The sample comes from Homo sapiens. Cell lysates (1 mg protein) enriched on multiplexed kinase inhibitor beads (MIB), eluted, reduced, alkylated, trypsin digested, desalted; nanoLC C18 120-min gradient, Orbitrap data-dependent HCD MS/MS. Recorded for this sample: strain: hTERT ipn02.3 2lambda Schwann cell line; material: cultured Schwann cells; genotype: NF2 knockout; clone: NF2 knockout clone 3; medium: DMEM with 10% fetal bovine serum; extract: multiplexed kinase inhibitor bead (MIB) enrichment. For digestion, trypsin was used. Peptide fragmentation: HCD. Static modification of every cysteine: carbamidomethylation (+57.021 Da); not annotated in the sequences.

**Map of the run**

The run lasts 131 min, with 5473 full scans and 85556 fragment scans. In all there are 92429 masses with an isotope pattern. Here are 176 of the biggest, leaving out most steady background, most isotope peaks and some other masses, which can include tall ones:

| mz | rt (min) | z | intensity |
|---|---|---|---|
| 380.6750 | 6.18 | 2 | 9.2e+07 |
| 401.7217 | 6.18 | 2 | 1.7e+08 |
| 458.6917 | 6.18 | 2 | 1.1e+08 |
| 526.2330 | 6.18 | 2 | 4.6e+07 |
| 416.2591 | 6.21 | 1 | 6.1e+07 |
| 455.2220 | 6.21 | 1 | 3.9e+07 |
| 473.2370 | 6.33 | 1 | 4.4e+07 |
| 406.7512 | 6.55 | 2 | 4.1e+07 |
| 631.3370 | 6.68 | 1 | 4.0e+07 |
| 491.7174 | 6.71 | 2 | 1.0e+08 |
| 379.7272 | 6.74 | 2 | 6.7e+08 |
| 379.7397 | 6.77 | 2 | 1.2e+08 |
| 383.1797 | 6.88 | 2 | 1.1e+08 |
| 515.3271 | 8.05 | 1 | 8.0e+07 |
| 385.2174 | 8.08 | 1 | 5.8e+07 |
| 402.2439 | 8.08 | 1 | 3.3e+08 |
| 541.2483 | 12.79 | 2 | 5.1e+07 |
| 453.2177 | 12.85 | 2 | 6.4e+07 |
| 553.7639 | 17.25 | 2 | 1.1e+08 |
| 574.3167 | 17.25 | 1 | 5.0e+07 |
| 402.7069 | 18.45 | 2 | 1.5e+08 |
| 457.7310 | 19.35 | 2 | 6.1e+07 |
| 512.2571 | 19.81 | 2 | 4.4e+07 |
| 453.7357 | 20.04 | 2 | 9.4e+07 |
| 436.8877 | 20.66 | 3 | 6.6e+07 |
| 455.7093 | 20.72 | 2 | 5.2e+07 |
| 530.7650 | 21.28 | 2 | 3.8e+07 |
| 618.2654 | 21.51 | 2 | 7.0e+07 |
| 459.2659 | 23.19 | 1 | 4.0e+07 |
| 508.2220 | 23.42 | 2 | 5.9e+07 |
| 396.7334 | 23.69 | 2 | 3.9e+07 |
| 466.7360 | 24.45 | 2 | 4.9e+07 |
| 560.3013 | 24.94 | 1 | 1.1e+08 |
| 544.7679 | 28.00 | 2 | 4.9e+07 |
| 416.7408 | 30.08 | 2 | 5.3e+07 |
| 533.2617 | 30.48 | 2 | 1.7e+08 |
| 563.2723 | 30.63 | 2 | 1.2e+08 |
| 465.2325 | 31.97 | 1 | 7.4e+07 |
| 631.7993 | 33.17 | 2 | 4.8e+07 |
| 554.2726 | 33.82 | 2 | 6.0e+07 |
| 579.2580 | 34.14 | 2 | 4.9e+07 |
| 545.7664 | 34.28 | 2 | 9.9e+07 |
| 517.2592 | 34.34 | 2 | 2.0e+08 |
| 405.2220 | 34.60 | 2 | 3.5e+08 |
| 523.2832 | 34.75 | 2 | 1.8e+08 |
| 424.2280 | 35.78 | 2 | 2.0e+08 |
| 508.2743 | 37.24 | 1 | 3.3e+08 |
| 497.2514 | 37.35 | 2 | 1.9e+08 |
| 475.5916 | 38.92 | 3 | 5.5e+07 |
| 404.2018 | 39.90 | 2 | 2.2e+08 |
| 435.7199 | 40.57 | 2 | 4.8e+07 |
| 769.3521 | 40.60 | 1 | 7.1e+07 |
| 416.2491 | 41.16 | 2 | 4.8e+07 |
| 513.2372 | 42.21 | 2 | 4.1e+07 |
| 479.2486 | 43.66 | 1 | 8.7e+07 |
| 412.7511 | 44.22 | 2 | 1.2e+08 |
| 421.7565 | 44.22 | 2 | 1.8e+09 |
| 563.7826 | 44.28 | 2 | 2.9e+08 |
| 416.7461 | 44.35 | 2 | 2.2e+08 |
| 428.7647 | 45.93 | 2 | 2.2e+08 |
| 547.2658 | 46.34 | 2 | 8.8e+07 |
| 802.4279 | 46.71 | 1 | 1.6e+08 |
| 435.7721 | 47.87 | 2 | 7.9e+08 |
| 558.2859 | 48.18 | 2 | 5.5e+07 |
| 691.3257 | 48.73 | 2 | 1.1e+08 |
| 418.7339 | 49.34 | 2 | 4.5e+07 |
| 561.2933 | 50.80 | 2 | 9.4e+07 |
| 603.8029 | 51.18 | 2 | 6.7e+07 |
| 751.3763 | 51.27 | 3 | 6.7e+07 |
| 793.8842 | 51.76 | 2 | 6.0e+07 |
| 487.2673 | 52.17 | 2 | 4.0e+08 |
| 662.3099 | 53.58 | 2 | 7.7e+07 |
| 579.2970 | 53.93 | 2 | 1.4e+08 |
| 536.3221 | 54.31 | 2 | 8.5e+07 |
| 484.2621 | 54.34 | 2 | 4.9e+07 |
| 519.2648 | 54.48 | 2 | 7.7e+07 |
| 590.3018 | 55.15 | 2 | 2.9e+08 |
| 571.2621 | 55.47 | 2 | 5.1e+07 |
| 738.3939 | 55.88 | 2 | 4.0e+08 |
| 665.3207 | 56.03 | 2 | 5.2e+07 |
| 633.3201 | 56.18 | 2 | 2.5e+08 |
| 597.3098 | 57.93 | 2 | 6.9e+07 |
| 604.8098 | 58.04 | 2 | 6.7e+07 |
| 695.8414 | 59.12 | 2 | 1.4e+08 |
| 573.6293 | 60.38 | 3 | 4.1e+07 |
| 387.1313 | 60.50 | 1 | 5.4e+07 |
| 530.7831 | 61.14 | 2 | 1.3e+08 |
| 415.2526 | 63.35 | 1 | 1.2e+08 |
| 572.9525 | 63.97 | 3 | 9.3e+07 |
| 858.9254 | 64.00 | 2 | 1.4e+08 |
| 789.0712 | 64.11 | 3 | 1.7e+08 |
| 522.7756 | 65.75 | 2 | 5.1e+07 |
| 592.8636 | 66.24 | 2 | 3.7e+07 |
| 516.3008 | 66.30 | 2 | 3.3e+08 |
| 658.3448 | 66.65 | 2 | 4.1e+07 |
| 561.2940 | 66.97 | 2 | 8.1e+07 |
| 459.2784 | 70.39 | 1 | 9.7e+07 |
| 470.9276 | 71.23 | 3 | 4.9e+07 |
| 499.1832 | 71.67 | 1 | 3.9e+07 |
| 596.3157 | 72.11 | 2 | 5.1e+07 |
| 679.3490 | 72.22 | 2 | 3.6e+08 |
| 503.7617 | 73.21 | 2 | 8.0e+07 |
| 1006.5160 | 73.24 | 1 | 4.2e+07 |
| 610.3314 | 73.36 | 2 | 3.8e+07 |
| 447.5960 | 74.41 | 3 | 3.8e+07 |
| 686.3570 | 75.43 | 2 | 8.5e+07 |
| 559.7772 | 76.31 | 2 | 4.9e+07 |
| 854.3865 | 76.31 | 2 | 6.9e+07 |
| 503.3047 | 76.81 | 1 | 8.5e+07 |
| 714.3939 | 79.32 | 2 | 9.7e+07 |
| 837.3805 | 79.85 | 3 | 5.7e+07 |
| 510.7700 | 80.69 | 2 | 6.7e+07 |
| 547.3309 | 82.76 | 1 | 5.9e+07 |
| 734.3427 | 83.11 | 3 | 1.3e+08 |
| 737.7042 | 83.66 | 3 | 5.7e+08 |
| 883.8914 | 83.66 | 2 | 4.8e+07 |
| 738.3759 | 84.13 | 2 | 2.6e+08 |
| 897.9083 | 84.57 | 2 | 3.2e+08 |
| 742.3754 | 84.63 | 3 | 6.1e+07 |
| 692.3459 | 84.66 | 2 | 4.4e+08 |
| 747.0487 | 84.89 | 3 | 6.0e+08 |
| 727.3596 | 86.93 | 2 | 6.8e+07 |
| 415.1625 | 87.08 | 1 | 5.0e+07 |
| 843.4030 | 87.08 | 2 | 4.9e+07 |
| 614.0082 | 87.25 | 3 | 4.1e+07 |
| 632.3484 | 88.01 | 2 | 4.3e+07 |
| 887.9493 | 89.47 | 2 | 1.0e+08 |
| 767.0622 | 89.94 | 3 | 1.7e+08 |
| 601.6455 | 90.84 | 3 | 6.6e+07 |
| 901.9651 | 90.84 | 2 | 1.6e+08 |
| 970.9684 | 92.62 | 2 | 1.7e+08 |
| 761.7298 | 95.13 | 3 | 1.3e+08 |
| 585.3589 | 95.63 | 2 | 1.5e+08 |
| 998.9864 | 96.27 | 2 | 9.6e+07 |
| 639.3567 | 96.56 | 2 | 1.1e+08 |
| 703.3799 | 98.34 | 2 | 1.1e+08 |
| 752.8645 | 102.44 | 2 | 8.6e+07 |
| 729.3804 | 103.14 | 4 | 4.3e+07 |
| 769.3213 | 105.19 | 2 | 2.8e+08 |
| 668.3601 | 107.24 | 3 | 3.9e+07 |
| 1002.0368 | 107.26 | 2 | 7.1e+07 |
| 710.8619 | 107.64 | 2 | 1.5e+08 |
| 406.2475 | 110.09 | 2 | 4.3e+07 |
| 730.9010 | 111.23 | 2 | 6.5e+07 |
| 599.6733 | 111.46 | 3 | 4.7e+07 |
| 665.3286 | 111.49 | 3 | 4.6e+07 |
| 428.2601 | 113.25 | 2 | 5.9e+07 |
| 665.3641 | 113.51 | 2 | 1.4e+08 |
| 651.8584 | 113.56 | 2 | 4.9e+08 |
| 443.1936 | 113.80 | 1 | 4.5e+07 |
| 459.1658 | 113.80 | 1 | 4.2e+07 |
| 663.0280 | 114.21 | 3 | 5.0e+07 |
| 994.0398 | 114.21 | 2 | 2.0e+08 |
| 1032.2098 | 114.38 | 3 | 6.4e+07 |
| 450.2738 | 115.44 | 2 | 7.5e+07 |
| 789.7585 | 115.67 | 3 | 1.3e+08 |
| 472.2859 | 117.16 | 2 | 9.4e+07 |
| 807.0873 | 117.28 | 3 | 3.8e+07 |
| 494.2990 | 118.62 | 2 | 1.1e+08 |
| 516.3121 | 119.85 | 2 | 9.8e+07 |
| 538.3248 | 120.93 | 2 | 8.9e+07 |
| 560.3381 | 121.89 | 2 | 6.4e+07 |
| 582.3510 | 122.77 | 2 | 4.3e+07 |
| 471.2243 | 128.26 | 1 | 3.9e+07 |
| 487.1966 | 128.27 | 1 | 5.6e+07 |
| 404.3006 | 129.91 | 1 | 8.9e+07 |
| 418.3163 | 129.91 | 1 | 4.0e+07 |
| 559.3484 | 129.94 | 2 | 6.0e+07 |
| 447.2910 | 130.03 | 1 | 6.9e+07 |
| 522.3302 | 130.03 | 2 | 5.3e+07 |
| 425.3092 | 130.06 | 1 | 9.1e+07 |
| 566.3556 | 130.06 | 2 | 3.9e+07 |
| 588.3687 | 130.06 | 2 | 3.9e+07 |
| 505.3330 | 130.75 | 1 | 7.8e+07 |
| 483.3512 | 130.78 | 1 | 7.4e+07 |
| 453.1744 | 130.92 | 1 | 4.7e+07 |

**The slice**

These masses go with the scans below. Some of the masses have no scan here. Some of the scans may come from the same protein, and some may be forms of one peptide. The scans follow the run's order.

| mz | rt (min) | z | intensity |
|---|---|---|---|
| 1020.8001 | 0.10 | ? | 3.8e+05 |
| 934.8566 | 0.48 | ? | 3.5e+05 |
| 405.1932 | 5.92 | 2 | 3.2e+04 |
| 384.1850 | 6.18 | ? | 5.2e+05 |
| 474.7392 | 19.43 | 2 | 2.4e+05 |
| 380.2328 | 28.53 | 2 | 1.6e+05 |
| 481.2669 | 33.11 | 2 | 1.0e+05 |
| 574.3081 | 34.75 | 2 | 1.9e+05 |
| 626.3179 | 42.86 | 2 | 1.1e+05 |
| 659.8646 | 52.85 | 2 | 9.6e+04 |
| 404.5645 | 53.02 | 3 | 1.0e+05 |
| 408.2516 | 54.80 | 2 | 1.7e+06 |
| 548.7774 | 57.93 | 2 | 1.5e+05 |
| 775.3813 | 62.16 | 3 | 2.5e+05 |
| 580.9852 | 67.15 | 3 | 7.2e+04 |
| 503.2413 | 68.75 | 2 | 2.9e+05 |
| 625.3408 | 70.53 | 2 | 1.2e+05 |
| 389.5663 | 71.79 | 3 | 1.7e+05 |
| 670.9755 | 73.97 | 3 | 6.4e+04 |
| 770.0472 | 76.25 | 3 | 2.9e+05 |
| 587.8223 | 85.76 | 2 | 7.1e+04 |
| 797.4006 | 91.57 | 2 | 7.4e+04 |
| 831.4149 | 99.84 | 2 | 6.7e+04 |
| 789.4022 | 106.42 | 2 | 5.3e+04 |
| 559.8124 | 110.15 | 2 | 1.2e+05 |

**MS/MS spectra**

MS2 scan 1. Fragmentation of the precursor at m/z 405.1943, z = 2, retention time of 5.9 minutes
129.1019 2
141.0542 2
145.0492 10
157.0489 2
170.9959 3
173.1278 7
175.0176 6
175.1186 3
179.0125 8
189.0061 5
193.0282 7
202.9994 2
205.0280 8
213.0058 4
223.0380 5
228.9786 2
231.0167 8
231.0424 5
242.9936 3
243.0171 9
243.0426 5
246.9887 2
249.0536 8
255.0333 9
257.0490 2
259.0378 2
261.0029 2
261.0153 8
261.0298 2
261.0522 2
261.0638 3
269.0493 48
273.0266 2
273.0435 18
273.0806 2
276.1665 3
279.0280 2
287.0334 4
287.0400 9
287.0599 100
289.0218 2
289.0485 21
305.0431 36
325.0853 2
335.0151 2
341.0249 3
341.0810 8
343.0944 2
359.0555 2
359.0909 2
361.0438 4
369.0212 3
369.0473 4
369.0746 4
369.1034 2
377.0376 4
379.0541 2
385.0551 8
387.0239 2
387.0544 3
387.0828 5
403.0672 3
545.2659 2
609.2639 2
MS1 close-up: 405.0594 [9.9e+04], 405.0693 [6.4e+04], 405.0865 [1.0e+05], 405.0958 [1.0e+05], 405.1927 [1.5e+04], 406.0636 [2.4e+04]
Assignments: [(609.2639, "y5+"), (129.1019, "y1-H2O+"), (545.2659, "y5-CH4SO+"), (173.1278, "a2+")]
Assignment: SLM[+15.9949]NNSK, 0.60

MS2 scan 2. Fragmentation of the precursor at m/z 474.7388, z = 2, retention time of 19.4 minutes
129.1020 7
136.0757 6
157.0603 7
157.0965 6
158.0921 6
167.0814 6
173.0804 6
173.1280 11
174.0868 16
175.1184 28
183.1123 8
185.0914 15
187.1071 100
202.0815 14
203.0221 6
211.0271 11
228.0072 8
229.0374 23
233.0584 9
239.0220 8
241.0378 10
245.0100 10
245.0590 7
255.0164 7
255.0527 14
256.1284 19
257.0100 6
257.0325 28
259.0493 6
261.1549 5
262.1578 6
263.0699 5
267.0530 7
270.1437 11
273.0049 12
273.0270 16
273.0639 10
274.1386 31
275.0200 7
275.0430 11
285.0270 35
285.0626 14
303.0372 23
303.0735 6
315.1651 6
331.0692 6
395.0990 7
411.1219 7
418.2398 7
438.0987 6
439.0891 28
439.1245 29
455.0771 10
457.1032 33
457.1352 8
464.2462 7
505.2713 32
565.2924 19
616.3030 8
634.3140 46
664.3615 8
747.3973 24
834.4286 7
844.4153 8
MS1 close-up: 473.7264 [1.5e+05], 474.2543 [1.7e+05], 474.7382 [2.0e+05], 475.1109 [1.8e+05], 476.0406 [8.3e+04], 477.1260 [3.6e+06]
Assignments: [(175.1184, "y1+ +R"), (418.2398, "y4+ +SGV"), (505.2713, "y5+ +S"), (634.3140, "y6+ +E"), (747.3973, "y7+ +L"), (834.4286, "y8+ +S"), (202.0815, "b2+ +NS"), (315.1651, "b3+ +L"), (158.0921, "y1-NH3+"), (616.3030, "y6-H2O+"), (174.0868, "a2+")]
Assignment: NSLESSGVR, 0.99

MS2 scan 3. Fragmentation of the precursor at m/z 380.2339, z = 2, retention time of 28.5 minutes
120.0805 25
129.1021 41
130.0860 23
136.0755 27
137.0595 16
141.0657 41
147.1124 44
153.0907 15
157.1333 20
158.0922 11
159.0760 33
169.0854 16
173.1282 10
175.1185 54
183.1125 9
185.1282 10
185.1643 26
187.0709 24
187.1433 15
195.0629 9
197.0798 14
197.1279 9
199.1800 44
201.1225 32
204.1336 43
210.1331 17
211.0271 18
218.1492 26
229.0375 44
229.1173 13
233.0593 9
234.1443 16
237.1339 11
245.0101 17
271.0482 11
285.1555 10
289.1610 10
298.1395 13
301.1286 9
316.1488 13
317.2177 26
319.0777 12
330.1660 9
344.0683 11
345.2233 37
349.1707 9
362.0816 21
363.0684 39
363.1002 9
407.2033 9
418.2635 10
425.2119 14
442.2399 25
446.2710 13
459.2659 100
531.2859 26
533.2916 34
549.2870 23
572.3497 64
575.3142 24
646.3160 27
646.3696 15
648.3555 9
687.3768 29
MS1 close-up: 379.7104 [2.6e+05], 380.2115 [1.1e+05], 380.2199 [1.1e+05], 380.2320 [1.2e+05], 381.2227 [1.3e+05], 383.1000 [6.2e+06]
Assignments: [(147.1124, "y1+ +K"), (218.1492, "y2+ +A"), (317.2177, "y3+ +V"), (418.2635, "y4+ +T"), (533.2916, "y5+ +D"), (646.3696, "y6+ +I"), (129.1021, "y1-H2O+"), (130.0860, "y1-NH3+"), (201.1225, "y2-NH3+"), (199.1800, "a2+")]
Assignment: LIDTVAK, 0.98

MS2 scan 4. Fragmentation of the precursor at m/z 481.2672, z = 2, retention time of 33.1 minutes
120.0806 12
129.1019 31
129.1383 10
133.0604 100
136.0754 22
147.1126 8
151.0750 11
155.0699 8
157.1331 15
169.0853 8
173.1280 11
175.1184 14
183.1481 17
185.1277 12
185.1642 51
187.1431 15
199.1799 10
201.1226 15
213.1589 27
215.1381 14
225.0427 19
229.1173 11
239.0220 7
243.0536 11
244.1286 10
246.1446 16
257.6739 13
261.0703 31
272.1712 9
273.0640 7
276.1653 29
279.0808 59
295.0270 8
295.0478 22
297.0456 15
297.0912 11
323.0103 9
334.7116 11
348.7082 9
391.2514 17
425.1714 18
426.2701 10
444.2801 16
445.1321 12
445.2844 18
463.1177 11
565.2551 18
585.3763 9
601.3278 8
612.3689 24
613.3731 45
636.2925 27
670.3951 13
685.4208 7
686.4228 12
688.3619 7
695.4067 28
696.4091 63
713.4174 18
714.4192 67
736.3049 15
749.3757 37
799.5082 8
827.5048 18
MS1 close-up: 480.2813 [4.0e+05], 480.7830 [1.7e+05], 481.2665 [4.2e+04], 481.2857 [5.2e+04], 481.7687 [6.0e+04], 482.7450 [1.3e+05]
Assignments: [(175.1184, "y1+ +R"), (276.1653, "y2+ +T"), (565.2551, "y5+ +SSD"), (636.2925, "y6+ +A"), (749.3757, "y7+ +I"), (213.1589, "b2+ +LV"), (185.1642, "a2+")]
Assignment: LVIASSDTR, 0.99

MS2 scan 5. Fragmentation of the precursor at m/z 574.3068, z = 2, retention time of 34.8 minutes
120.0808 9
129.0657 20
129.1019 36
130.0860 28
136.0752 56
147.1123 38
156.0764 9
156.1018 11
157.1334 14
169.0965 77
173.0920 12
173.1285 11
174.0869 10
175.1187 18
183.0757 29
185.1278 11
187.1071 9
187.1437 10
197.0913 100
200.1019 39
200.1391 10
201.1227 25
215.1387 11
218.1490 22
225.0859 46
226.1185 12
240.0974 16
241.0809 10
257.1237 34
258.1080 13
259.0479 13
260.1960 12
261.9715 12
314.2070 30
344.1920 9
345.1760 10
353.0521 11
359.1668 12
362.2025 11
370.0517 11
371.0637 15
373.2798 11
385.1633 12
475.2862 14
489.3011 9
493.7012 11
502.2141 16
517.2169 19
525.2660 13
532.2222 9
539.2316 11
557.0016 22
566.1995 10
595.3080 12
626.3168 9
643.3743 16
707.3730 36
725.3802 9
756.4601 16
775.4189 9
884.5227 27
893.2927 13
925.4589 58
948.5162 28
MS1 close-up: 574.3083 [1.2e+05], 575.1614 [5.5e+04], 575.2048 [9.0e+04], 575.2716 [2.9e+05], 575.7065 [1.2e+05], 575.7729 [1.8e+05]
Assignments: [(147.1123, "y1+ +K"), (218.1490, "y2+ +A"), (489.3011, "y5+ +ASI"), (707.3730, "y7+ +AM[+15.9949]"), (948.5162, "y10+ +GAI"), (200.1019, "b2+ +AQ"), (257.1237, "b3+ +G"), (129.1019, "y1-H2O+"), (130.0860, "y1-NH3+"), (200.1391, "y2-H2O+"), (201.1227, "y2-NH3+"), (314.2070, "y3-NH3+"), (643.3743, "y7-CH4SO+"), (756.4601, "y8-CH4SO+"), (884.5227, "y10-CH4SO+"), (183.0757, "b2-NH3+"), (240.0974, "b3-NH3+")]
Assignment: AQGAIAM[+15.9949]ASIAK, 0.99

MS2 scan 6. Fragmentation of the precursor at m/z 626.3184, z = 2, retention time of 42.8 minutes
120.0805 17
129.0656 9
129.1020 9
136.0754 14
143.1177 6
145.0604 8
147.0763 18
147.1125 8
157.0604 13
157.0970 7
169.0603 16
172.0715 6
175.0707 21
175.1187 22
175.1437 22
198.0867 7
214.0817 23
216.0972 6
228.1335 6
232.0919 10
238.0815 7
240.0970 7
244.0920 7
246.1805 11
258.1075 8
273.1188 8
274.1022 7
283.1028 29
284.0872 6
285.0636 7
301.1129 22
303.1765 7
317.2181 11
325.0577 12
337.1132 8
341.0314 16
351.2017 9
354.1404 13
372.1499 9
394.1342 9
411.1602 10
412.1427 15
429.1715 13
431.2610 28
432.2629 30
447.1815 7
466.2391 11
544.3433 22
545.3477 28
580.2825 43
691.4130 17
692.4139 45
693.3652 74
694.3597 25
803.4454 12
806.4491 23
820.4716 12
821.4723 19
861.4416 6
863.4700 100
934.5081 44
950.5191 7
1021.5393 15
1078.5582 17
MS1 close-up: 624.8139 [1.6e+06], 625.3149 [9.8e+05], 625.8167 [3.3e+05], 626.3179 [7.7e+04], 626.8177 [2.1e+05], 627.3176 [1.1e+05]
Assignments: [(175.1187, "y1+ +R"), (303.1765, "y2+ +Q"), (861.4416, "y8+"), (157.0970, "b2+ +VG"), (228.1335, "b3+ +A"), (129.1020, "a2+"), (136.0754, "Imm-Y")]
Assignment: VGAYSTLEGAQR, 0.60

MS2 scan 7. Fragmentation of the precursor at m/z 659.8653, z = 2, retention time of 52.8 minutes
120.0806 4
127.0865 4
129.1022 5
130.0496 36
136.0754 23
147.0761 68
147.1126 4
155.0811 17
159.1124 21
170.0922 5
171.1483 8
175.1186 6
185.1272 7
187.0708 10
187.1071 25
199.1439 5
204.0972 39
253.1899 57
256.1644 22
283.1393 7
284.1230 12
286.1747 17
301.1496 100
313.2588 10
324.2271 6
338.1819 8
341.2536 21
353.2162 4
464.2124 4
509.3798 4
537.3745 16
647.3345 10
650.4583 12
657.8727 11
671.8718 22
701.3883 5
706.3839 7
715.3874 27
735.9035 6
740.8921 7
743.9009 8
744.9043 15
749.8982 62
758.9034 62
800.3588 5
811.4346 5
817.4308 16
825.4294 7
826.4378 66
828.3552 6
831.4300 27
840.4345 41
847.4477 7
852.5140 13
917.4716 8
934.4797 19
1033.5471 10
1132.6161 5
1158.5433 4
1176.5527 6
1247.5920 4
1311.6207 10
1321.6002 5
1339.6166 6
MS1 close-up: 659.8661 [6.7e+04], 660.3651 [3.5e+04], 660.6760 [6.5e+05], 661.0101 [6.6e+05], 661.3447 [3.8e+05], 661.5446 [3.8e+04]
Assignments: [(147.1126, "y1+ +K"), (647.3345, "y6+"), (847.4477, "y8+ +TV"), (934.4797, "y9+ +S"), (1033.5471, "y10+ +V"), (1132.6161, "y11+ +V"), (187.1071, "b2+ +SV"), (286.1747, "b3+ +V"), (129.1022, "y1-H2O+"), (159.1124, "a2+")]
Assignment: SVVVSTVSGNELK, 0.80

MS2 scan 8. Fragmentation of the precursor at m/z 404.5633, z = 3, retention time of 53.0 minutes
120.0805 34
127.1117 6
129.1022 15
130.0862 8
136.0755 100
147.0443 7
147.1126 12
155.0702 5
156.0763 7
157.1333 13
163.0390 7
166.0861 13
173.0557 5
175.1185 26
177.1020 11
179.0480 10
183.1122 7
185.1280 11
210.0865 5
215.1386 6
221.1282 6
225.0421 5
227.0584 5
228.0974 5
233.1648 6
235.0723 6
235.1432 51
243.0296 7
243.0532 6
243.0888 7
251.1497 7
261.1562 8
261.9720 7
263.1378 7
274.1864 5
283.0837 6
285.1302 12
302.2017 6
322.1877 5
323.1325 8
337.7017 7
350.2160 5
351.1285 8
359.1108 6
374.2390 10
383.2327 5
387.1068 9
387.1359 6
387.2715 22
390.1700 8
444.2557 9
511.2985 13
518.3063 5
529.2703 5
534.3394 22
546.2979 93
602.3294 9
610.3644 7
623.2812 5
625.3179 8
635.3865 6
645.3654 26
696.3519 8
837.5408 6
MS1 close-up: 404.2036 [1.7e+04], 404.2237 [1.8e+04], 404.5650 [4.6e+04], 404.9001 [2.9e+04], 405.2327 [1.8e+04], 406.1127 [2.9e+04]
Assignments: [(147.1126, "y1+ +K"), (261.1562, "y2+ +N"), (374.2390, "y3+ +L"), (511.2985, "y4+ +H"), (610.3644, "y5+ +V"), (129.1022, "y1-H2O+"), (130.0862, "y1-NH3+"), (183.1122, "b2-CH4SO+"), (383.2327, "precursor-CH4SO+++")]
Assignment: VM[+15.9949]ELLVHLNK, 0.90

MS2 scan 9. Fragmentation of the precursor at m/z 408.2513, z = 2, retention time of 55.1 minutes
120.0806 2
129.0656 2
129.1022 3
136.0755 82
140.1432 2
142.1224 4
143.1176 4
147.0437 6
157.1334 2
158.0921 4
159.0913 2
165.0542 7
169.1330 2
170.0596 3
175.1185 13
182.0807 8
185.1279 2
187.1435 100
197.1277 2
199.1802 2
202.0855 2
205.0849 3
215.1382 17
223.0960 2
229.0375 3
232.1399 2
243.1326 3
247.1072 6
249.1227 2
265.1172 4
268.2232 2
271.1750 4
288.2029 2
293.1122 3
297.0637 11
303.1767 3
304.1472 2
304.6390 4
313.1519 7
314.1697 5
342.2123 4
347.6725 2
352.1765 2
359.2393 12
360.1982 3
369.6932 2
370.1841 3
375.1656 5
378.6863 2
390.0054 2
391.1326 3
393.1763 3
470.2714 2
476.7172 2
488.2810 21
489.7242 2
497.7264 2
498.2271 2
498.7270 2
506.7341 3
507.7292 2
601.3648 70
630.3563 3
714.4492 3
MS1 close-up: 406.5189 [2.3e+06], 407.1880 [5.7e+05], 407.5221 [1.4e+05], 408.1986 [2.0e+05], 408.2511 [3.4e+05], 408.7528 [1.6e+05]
Assignments: [(175.1185, "y1+ +R"), (359.2393, "y3+ +LA"), (488.2810, "y4+ +E"), (601.3648, "y5+ +L"), (714.4492, "y6+ +L"), (215.1382, "b2+ +TL"), (158.0921, "y1-NH3+"), (342.2123, "y3-NH3+"), (470.2714, "y4-H2O+"), (197.1277, "b2-H2O+"), (187.1435, "a2+"), (157.1334, "int LA-CO"), (185.1279, "int LA"), (243.1326, "int LE"), (314.1697, "int ELA")]
Assignment: TLLELAR, 0.45; TILELAR, 0.45

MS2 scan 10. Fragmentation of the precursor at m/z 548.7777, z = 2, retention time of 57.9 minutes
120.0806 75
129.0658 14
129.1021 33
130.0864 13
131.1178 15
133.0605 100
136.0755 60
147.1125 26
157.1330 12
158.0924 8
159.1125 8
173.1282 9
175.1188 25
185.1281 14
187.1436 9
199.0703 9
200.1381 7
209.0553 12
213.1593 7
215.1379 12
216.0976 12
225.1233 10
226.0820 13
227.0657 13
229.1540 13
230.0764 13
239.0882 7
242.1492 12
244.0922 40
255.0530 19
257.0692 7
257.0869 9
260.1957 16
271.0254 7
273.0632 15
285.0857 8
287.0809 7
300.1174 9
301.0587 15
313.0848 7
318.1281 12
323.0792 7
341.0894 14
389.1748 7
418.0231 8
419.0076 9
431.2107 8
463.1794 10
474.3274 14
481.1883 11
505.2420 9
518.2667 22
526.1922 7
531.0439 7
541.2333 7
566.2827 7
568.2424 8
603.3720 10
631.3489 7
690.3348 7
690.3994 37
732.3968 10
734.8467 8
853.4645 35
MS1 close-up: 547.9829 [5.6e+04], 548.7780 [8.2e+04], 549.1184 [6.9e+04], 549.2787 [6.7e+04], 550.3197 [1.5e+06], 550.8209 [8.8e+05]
Assignments: [(147.1125, "y1+ +K"), (260.1957, "y2+ +L"), (474.3274, "y4+ +TL"), (603.3720, "y5+ +E"), (690.3994, "y6+ +S"), (853.4645, "y7+ +Y"), (244.0922, "b2+ +DQ"), (129.1021, "y1-H2O+"), (130.0864, "y1-NH3+"), (229.1540, "y4-NH3++"), (226.0820, "b2-H2O+"), (227.0657, "b2-NH3+"), (216.0976, "a2+"), (300.1174, "int SET-H2O"), (318.1281, "int SET"), (431.2107, "int SETL"), (481.1883, "int YSET"), (136.0755, "Imm-Y")]
Assignment: DQYSETLLK, 0.99

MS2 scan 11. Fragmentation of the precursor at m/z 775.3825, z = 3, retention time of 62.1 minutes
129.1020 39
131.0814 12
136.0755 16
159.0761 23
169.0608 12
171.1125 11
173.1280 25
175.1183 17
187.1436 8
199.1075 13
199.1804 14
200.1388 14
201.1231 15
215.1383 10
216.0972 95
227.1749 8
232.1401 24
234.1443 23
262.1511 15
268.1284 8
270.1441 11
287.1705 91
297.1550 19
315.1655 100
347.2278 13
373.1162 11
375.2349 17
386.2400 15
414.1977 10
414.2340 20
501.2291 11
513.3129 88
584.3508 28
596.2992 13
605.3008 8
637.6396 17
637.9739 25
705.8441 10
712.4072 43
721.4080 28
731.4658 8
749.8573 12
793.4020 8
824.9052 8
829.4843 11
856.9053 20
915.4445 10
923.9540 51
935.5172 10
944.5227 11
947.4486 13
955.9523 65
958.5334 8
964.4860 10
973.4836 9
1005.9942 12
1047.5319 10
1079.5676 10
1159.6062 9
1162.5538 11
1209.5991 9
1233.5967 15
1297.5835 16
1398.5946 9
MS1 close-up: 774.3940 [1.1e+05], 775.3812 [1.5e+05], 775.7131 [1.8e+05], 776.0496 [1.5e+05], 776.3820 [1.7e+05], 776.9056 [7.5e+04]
Assignments: [(175.1183, "y1+ +R"), (232.1401, "y2+ +G"), (513.3129, "y5+ +PAI"), (584.3508, "y6+ +A"), (721.4080, "y7+ +H"), (964.4860, "y9+ +QD"), (1297.5835, "y12+ +ADM[+15.9949]"), (705.8441, "y13++ +L"), (856.9053, "y16++ +SQS"), (955.9523, "y18++ +PT"), (159.0761, "b2+ +SA"), (216.0972, "b3+ +G"), (315.1655, "b4+ +V"), (414.2340, "b5+ +V"), (1047.5319, "y10-CH4SO+"), (1162.5538, "y11-CH4SO+"), (1233.5967, "y12-CH4SO+"), (824.9052, "y16-CH4SO++"), (923.9540, "y18-CH4SO++"), (297.1550, "b4-H2O+"), (131.0814, "a2+"), (287.1705, "a4+"), (386.2400, "a5+"), (171.1125, "int IG"), (173.1280, "int SL-CO"), (199.1075, "int PT"), (201.1231, "int SL"), (414.1977, "int PTSQ"), (501.2291, "int PTSQS")]
Assignment: SAGVVPTSQSLADM[+15.9949]QDHAPAIGR, 0.99

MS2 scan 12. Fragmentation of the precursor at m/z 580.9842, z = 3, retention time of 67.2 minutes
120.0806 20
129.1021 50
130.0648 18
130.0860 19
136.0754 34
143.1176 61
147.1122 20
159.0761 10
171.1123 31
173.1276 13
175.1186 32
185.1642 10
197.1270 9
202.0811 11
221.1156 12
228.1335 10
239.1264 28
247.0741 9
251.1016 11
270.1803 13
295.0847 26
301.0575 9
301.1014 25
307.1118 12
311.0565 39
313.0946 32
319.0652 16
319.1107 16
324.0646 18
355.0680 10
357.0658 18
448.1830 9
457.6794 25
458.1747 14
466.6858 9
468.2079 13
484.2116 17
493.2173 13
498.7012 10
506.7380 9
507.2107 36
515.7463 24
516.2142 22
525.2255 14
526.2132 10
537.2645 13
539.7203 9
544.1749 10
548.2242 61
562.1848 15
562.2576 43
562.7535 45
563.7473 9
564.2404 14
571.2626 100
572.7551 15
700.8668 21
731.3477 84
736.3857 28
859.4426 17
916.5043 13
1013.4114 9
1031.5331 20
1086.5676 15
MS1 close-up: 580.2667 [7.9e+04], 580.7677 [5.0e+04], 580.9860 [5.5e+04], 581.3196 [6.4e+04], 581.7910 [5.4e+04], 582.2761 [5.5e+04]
Assignments: [(175.1186, "y1+ +R"), (731.3477, "y6+"), (859.4426, "y7+ +K"), (1086.5676, "y9+ +NL"), (700.8668, "y12++ +SNL"), (736.3857, "y13++ +A"), (171.1123, "b2+ +GL"), (270.1803, "b3+ +V"), (143.1176, "a2+")]
Assignment: GLVASNLNLKPGECLR, 0.90

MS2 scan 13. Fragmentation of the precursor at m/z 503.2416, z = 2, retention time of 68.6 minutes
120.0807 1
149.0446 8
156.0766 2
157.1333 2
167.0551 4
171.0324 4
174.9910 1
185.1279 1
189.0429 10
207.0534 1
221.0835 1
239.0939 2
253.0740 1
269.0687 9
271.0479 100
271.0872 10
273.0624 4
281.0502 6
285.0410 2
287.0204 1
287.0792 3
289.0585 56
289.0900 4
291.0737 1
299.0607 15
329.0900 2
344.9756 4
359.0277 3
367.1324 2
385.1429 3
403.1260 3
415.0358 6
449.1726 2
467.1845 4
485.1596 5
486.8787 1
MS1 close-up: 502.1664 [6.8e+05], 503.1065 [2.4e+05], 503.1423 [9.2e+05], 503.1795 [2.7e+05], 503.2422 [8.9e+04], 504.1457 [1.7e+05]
Assignments: none
Assignment: no confident match

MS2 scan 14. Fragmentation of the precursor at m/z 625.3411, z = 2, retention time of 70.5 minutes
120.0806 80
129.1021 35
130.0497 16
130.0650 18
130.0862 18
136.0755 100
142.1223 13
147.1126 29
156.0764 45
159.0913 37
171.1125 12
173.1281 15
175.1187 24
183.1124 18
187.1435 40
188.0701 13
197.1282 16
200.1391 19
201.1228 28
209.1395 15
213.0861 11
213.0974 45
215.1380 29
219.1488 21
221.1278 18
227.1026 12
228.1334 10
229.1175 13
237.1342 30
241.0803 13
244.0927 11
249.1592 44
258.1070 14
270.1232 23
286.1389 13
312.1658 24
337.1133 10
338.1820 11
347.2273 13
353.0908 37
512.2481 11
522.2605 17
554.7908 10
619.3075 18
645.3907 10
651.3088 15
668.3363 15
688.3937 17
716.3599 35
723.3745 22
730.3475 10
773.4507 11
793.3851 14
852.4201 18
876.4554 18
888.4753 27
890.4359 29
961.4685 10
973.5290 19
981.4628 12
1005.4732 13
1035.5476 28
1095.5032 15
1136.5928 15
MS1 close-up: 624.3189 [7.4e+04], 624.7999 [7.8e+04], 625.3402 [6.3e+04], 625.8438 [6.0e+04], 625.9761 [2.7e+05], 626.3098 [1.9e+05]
Assignments: [(147.1126, "y1+ +K"), (347.2273, "y3+ +TV"), (645.3907, "y6+ +ANL"), (773.4507, "y7+ +Q"), (888.4753, "y8+ +D"), (1035.5476, "y9+ +F"), (1136.5928, "y10+ +T"), (215.1380, "b2+ +IT"), (129.1021, "y1-H2O+"), (130.0862, "y1-NH3+"), (197.1282, "b2-H2O+"), (187.1435, "a2+"), (120.0806, "Imm-F")]
Assignment: ITFDQANLTVK, 0.99

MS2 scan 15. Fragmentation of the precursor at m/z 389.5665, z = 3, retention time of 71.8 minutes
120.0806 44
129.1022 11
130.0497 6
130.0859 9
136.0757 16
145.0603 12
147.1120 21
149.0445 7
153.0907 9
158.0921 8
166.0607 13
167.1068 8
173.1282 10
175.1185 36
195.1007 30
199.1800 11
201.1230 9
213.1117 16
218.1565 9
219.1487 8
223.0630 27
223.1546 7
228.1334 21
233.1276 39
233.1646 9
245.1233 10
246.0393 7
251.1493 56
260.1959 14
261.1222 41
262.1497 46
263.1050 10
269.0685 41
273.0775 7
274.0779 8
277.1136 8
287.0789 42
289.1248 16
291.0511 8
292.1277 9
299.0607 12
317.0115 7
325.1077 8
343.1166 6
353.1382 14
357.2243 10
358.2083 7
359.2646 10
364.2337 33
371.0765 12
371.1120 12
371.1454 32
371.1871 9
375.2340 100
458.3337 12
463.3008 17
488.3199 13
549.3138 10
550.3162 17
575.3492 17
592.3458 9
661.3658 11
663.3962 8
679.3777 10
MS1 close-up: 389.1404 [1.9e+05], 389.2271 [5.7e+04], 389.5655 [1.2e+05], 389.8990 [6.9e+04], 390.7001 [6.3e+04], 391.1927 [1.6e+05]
Assignments: [(175.1185, "y1+ +R"), (262.1497, "y2+ +S"), (375.2340, "y3+ +L"), (488.3199, "y4+ +L"), (575.3492, "y5+ +S"), (251.1493, "b2+ +LH"), (364.2337, "b3+ +L"), (463.3008, "b4+ +V"), (592.3458, "b5+ +E"), (679.3777, "b6+ +S"), (158.0921, "y1-NH3+"), (245.1233, "y2-NH3+"), (357.2243, "y3-H2O+"), (358.2083, "y3-NH3+"), (661.3658, "b6-H2O+"), (223.1546, "a2+")]
Assignment: LHLVESLLSR, 0.99

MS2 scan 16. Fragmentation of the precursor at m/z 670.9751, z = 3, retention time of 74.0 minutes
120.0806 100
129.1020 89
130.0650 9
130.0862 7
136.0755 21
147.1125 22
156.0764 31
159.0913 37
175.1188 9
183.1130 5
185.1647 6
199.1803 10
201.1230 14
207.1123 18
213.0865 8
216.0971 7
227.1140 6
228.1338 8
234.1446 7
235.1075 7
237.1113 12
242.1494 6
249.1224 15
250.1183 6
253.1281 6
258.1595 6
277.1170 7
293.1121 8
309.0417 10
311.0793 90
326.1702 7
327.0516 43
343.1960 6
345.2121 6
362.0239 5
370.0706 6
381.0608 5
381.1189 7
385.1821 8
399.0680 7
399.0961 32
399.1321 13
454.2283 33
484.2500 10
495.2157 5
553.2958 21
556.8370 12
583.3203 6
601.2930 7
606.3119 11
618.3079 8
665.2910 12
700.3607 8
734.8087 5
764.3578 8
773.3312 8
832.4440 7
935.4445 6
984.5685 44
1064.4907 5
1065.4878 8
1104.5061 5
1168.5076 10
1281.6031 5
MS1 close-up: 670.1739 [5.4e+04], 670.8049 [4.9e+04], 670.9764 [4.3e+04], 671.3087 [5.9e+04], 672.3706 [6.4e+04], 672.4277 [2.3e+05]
Assignments: [(175.1188, "y1+ +R"), (665.2910, "y5+"), (764.3578, "y6+ +V"), (1168.5076, "y10+"), (1281.6031, "y11+ +L"), (235.1075, "b2+ +FS"), (601.2930, "y5-CH4SO+"), (700.3607, "y6-CH4SO+"), (207.1123, "a2+"), (120.0806, "Imm-F")]
Assignment: FSEDLHLSSTEVDDM[+15.9949]IR via the M+1 peak, 0.75

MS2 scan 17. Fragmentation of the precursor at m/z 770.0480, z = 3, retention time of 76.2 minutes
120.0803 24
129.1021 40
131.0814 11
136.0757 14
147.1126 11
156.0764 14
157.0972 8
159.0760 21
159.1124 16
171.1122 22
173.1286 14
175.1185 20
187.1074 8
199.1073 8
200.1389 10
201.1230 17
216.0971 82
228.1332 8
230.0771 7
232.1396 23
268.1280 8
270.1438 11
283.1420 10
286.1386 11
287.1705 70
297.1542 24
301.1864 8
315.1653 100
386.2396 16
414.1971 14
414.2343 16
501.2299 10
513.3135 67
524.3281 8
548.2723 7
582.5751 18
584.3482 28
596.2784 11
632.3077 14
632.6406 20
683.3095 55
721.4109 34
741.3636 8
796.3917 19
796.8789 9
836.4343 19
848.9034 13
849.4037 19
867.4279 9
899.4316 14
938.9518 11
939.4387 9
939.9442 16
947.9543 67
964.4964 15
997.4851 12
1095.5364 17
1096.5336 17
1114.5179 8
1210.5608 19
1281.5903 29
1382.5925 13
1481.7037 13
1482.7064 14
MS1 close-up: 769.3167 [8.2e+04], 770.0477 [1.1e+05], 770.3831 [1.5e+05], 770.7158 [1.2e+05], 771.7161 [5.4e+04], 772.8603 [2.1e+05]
Relative to scan 11, the neutral mass is about 16.00 Da lighter. Recurring here: that scan's b4+, b5+, y1+, y2+, y5+, y6+, y7+ and y9+. Moved by the same mass, divided by the ion's charge: scan 11's y12+ to 1281.5903, y16++ to 848.9034, y18++ to 947.9543.
Assignments: [(175.1185, "y1+ +R"), (232.1396, "y2+ +G"), (513.3135, "y5+ +PAI"), (584.3482, "y6+ +A"), (721.4109, "y7+ +H"), (836.4343, "y8+ +D"), (964.4964, "y9+ +Q"), (1095.5364, "y10+ +M"), (548.2723, "y10++"), (1210.5608, "y11+ +D"), (1281.5903, "y12+ +A"), (1481.7037, "y14+ +SL"), (741.3636, "y14++"), (848.9034, "y16++ +SQ"), (899.4316, "y17++ +T"), (947.9543, "y18++ +P"), (997.4851, "y19++ +V"), (159.0760, "b2+ +SA"), (216.0971, "b3+ +G"), (315.1653, "b4+ +V"), (414.2343, "b5+ +V"), (796.3917, "y15-H2O++"), (796.8789, "y15-NH3++"), (938.9518, "y18-H2O++"), (939.4387, "y18-NH3++"), (297.1542, "b4-H2O+"), (131.0814, "a2+"), (287.1705, "a4+"), (386.2396, "a5+"), (129.1021, "int GV-CO"), (157.0972, "int GV"), (171.1122, "int IG"), (173.1286, "int SL-CO"), (199.1073, "int PT"), (201.1230, "int SL"), (228.1332, "int AGV"), (268.1280, "int PTS-H2O"), (286.1386, "int PTS"), (414.1971, "int PTSQ"), (501.2299, "int PTSQS"), (849.4037, "y16++ 13C"), (939.9442, "y18-NH3++ 13C"), (1096.5336, "y10+ 13C"), (1482.7064, "y14+ 13C")]
Assignment: SAGVVPTSQSLADMQDHAPAIGR, 0.99

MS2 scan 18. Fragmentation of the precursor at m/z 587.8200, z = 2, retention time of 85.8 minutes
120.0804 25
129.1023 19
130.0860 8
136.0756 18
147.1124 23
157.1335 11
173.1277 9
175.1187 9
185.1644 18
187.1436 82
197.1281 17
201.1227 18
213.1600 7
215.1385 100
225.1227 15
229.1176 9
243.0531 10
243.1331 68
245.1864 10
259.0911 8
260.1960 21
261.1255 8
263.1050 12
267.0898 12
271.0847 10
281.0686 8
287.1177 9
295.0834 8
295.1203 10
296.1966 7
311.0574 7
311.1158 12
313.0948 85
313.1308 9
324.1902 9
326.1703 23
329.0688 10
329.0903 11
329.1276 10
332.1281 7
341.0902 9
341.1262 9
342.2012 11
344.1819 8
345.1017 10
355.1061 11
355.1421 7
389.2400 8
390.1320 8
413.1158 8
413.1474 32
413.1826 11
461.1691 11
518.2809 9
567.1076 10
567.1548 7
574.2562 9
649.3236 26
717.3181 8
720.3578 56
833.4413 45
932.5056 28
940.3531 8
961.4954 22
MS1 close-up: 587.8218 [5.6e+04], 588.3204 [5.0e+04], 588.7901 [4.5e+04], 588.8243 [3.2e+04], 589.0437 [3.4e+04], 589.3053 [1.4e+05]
Assignments: [(147.1124, "y1+ +K"), (260.1960, "y2+ +L"), (389.2400, "y3+ +E"), (518.2809, "y4+ +E"), (649.3236, "y5+ +M"), (720.3578, "y6+ +A"), (833.4413, "y7+ +I"), (932.5056, "y8+ +V"), (243.1331, "b2+ +EL"), (342.2012, "b3+ +V"), (129.1023, "y1-H2O+"), (130.0860, "y1-NH3+"), (225.1227, "b2-H2O+"), (324.1902, "b3-H2O+"), (215.1385, "a2+"), (332.1281, "int AME"), (390.1320, "int MEE"), (461.1691, "int AMEE")]
Assignment: ELVIAMEELK, 0.99

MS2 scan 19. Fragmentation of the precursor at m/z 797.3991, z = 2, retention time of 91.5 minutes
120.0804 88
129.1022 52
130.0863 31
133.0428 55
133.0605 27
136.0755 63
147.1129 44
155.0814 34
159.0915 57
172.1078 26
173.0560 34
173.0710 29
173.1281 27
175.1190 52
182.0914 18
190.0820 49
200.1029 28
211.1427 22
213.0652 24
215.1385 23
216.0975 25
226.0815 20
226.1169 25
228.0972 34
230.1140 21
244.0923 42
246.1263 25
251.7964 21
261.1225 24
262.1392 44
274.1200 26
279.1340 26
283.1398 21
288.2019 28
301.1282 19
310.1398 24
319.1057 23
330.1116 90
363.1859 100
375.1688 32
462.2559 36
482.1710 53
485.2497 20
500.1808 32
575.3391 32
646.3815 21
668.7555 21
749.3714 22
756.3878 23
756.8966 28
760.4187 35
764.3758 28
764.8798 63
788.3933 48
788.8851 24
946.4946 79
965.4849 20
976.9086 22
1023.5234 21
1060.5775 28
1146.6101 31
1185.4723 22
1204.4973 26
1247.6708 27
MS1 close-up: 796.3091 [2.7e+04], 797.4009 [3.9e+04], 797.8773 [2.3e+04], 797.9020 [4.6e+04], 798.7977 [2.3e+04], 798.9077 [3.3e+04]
Assignments: [(147.1129, "y1+ +K"), (262.1392, "y2+ +D"), (363.1859, "y3+ +T"), (462.2559, "y4+ +V"), (575.3391, "y5+ +L"), (646.3815, "y6+ +A"), (760.4187, "y7+ +N"), (946.4946, "y8+ +W"), (1146.6101, "y10+ +SI"), (1247.6708, "y11+ +T"), (200.1029, "b2+ +QA"), (129.1022, "y1-H2O+"), (130.0863, "y1-NH3+"), (182.0914, "b2-H2O+"), (283.1398, "b3-CH4SO+"), (330.1116, "b3-NH3+"), (172.1078, "a2+"), (788.3933, "precursor-H2O++"), (788.8851, "precursor-NH3++"), (485.2497, "int IWNA"), (159.0915, "Imm-W")]
Assignment: QAM[+15.9949]TSIWNALVTDK, 0.99

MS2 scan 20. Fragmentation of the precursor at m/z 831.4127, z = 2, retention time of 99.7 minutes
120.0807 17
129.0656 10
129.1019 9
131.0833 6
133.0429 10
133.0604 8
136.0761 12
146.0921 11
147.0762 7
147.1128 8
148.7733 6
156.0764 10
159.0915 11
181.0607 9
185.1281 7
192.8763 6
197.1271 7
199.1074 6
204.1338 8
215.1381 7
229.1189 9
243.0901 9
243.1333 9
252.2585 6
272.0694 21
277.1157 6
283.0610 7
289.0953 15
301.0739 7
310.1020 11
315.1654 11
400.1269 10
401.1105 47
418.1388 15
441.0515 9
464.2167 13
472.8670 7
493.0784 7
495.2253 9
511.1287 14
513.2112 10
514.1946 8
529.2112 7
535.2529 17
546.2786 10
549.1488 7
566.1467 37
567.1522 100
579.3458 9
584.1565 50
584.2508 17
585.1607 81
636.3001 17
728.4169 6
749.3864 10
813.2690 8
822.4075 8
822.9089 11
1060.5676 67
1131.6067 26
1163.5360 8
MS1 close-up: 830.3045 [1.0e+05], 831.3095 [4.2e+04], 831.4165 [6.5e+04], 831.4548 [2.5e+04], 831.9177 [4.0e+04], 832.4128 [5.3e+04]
Assignments: [(147.1128, "y1+ +K"), (204.1338, "y2+ +G"), (464.2167, "y4+ +ME"), (535.2529, "y5+ +A"), (636.3001, "y6+ +T"), (749.3864, "y7+ +L"), (1060.5676, "y10+ +PTL"), (1131.6067, "y11+ +A"), (289.0953, "b2+ +QC"), (418.1388, "b3+ +E"), (129.1019, "y1-H2O+"), (315.1654, "y3-H2O+"), (272.0694, "b2-NH3+"), (400.1269, "b3-H2O+"), (401.1105, "b3-NH3+"), (513.2112, "b4-H2O+"), (514.1946, "b4-NH3+"), (584.2508, "b5-H2O+"), (822.4075, "precursor-H2O++"), (133.0429, "Imm-C(cam)"), (822.9089, "precursor-H2O++ 13C")]
Assignment: QCELAPTLLTAMEGK, 0.99

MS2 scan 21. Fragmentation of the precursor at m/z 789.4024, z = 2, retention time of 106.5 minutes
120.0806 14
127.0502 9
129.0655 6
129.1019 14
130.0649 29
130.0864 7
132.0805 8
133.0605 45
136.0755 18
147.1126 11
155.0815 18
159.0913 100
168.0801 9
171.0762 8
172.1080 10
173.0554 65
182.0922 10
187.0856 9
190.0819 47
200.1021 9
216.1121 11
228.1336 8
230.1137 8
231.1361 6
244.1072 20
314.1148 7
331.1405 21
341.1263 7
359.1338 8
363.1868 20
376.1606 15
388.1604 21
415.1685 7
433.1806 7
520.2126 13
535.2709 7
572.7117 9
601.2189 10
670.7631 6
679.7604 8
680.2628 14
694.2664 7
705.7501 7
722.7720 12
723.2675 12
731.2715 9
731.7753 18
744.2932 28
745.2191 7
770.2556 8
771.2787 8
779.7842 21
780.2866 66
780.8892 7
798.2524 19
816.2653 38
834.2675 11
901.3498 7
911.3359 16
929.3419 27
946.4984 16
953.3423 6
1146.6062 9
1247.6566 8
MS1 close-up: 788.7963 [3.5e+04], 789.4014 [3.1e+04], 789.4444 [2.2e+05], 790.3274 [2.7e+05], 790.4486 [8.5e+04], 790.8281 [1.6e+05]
Compared with scan 19, the neutral mass is about 15.99 Da lighter. Shared peaks include that scan's b2+, y1+, y3+, y8+, y10+ and y11+.
Assignments: [(147.1126, "y1+ +K"), (363.1868, "y3+ +TD"), (946.4984, "y8+"), (1146.6062, "y10+ +SI"), (1247.6566, "y11+ +T"), (200.1021, "b2+ +QA"), (331.1405, "b3+ +M"), (129.1019, "y1-H2O+"), (130.0864, "y1-NH3+"), (182.0922, "b2-H2O+"), (314.1148, "b3-NH3+"), (415.1685, "b4-NH3+"), (172.1080, "a2+"), (780.8892, "precursor-NH3++"), (159.0913, "Imm-W")]
Assignment: QAMTSIWNALVTDK, 0.90

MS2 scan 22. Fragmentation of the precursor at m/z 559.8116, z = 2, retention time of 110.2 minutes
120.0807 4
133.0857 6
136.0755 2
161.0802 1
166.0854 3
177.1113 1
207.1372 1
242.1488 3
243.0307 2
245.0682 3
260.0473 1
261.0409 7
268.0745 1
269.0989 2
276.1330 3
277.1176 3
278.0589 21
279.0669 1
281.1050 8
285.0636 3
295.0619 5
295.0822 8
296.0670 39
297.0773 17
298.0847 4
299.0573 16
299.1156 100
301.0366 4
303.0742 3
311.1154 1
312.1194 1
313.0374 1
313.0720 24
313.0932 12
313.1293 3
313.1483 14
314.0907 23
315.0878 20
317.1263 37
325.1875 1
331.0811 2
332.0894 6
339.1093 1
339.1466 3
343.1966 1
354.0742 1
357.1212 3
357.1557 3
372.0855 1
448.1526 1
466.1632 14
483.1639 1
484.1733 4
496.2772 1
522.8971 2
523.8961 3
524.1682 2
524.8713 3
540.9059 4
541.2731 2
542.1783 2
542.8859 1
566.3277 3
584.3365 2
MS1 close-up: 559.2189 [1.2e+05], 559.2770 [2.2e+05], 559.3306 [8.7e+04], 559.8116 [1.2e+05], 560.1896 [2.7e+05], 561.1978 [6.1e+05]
Assignments: [(166.0854, "y1+ +F"), (242.1488, "b2+ +QL"), (343.1966, "b3+ +T"), (584.3365, "b6+ +LGA"), (276.1330, "y2-H2O+"), (277.1176, "y2-NH3+"), (325.1875, "b3-H2O+"), (496.2772, "b5-NH3+"), (566.3277, "b6-H2O+"), (120.0807, "Imm-F")]
Assignment: QLTLGALQQF, 0.45

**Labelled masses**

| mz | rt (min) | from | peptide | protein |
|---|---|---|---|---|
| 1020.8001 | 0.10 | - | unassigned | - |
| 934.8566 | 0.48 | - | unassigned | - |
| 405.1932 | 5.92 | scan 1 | SLM[+15.9949]NNSK (uncertain) | ECPAS, if the peptide is right |
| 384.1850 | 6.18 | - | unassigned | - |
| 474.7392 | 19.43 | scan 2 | NSLESSGVR | ECPAS |
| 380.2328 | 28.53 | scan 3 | LIDTVAK | EXOC6B |
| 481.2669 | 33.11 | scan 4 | LVIASSDTR | ECPAS |
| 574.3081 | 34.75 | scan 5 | AQGAIAM[+15.9949]ASIAK | ECPAS |
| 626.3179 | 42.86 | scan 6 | VGAYSTLEGAQR (uncertain) | ECPAS, if the peptide is right |
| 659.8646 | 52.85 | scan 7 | SVVVSTVSGNELK (uncertain) | ECPAS, if the peptide is right |
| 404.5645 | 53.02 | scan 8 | VM[+15.9949]ELLVHLNK | ECPAS |
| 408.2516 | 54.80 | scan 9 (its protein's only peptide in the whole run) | TLLELAR (I or L uncertain) | UCN (or a close relative) (rests on one peptide) |
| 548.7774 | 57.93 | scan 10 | DQYSETLLK | EXOC6B |
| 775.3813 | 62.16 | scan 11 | SAGVVPTSQSLADM[+15.9949]QDHAPAIGR | ECPAS |
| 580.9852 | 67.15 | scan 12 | GLVASNLNLKPGECLR | LGALS1 |
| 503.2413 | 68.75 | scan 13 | unassigned | - |
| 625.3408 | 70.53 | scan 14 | ITFDQANLTVK | LGALS1 |
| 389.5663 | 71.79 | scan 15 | LHLVESLLSR | ECPAS |
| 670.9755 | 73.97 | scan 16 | FSEDLHLSSTEVDDM[+15.9949]IR via the M+1 peak (uncertain) | EXOC6B, if the peptide is right |
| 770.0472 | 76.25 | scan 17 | SAGVVPTSQSLADMQDHAPAIGR | ECPAS |
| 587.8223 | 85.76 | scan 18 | ELVIAMEELK | EXOC6B |
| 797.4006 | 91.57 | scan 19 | QAM[+15.9949]TSIWNALVTDK | ECPAS |
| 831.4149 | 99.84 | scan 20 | QCELAPTLLTAMEGK | ECPAS |
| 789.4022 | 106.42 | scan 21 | QAMTSIWNALVTDK | ECPAS |
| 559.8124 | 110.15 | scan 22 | QLTLGALQQF (only a guess) | EXOC6B, if the peptide is right |

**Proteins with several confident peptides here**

- Scans 2, 4, 5, 8, 11, 15, 17, 19, 20 and 21: 8 peptides of Proteasome adapter and scaffold protein ECM29 (ECPAS, Q5VYK3). These scans cover residues 58-67, 115-129, 265-273, 606-628, 838-847, 1140-1153, 1545-1556 and 1665-1673 of its 1845 residues. Scans 1, 6 and 7 may belong here too.
- Scans 3, 10 and 18: 3 peptides of Exocyst complex component 6B (EXOC6B, Q9Y2D4). These scans cover residues 109-118, 431-439 and 794-800 of its 811 residues. Scans 16 and 22 may belong here too.
- Scans 12 and 14: 2 peptides of Galectin-1 (LGALS1, P09382). These scans cover residues 4-19 and 90-100 of its 135 residues.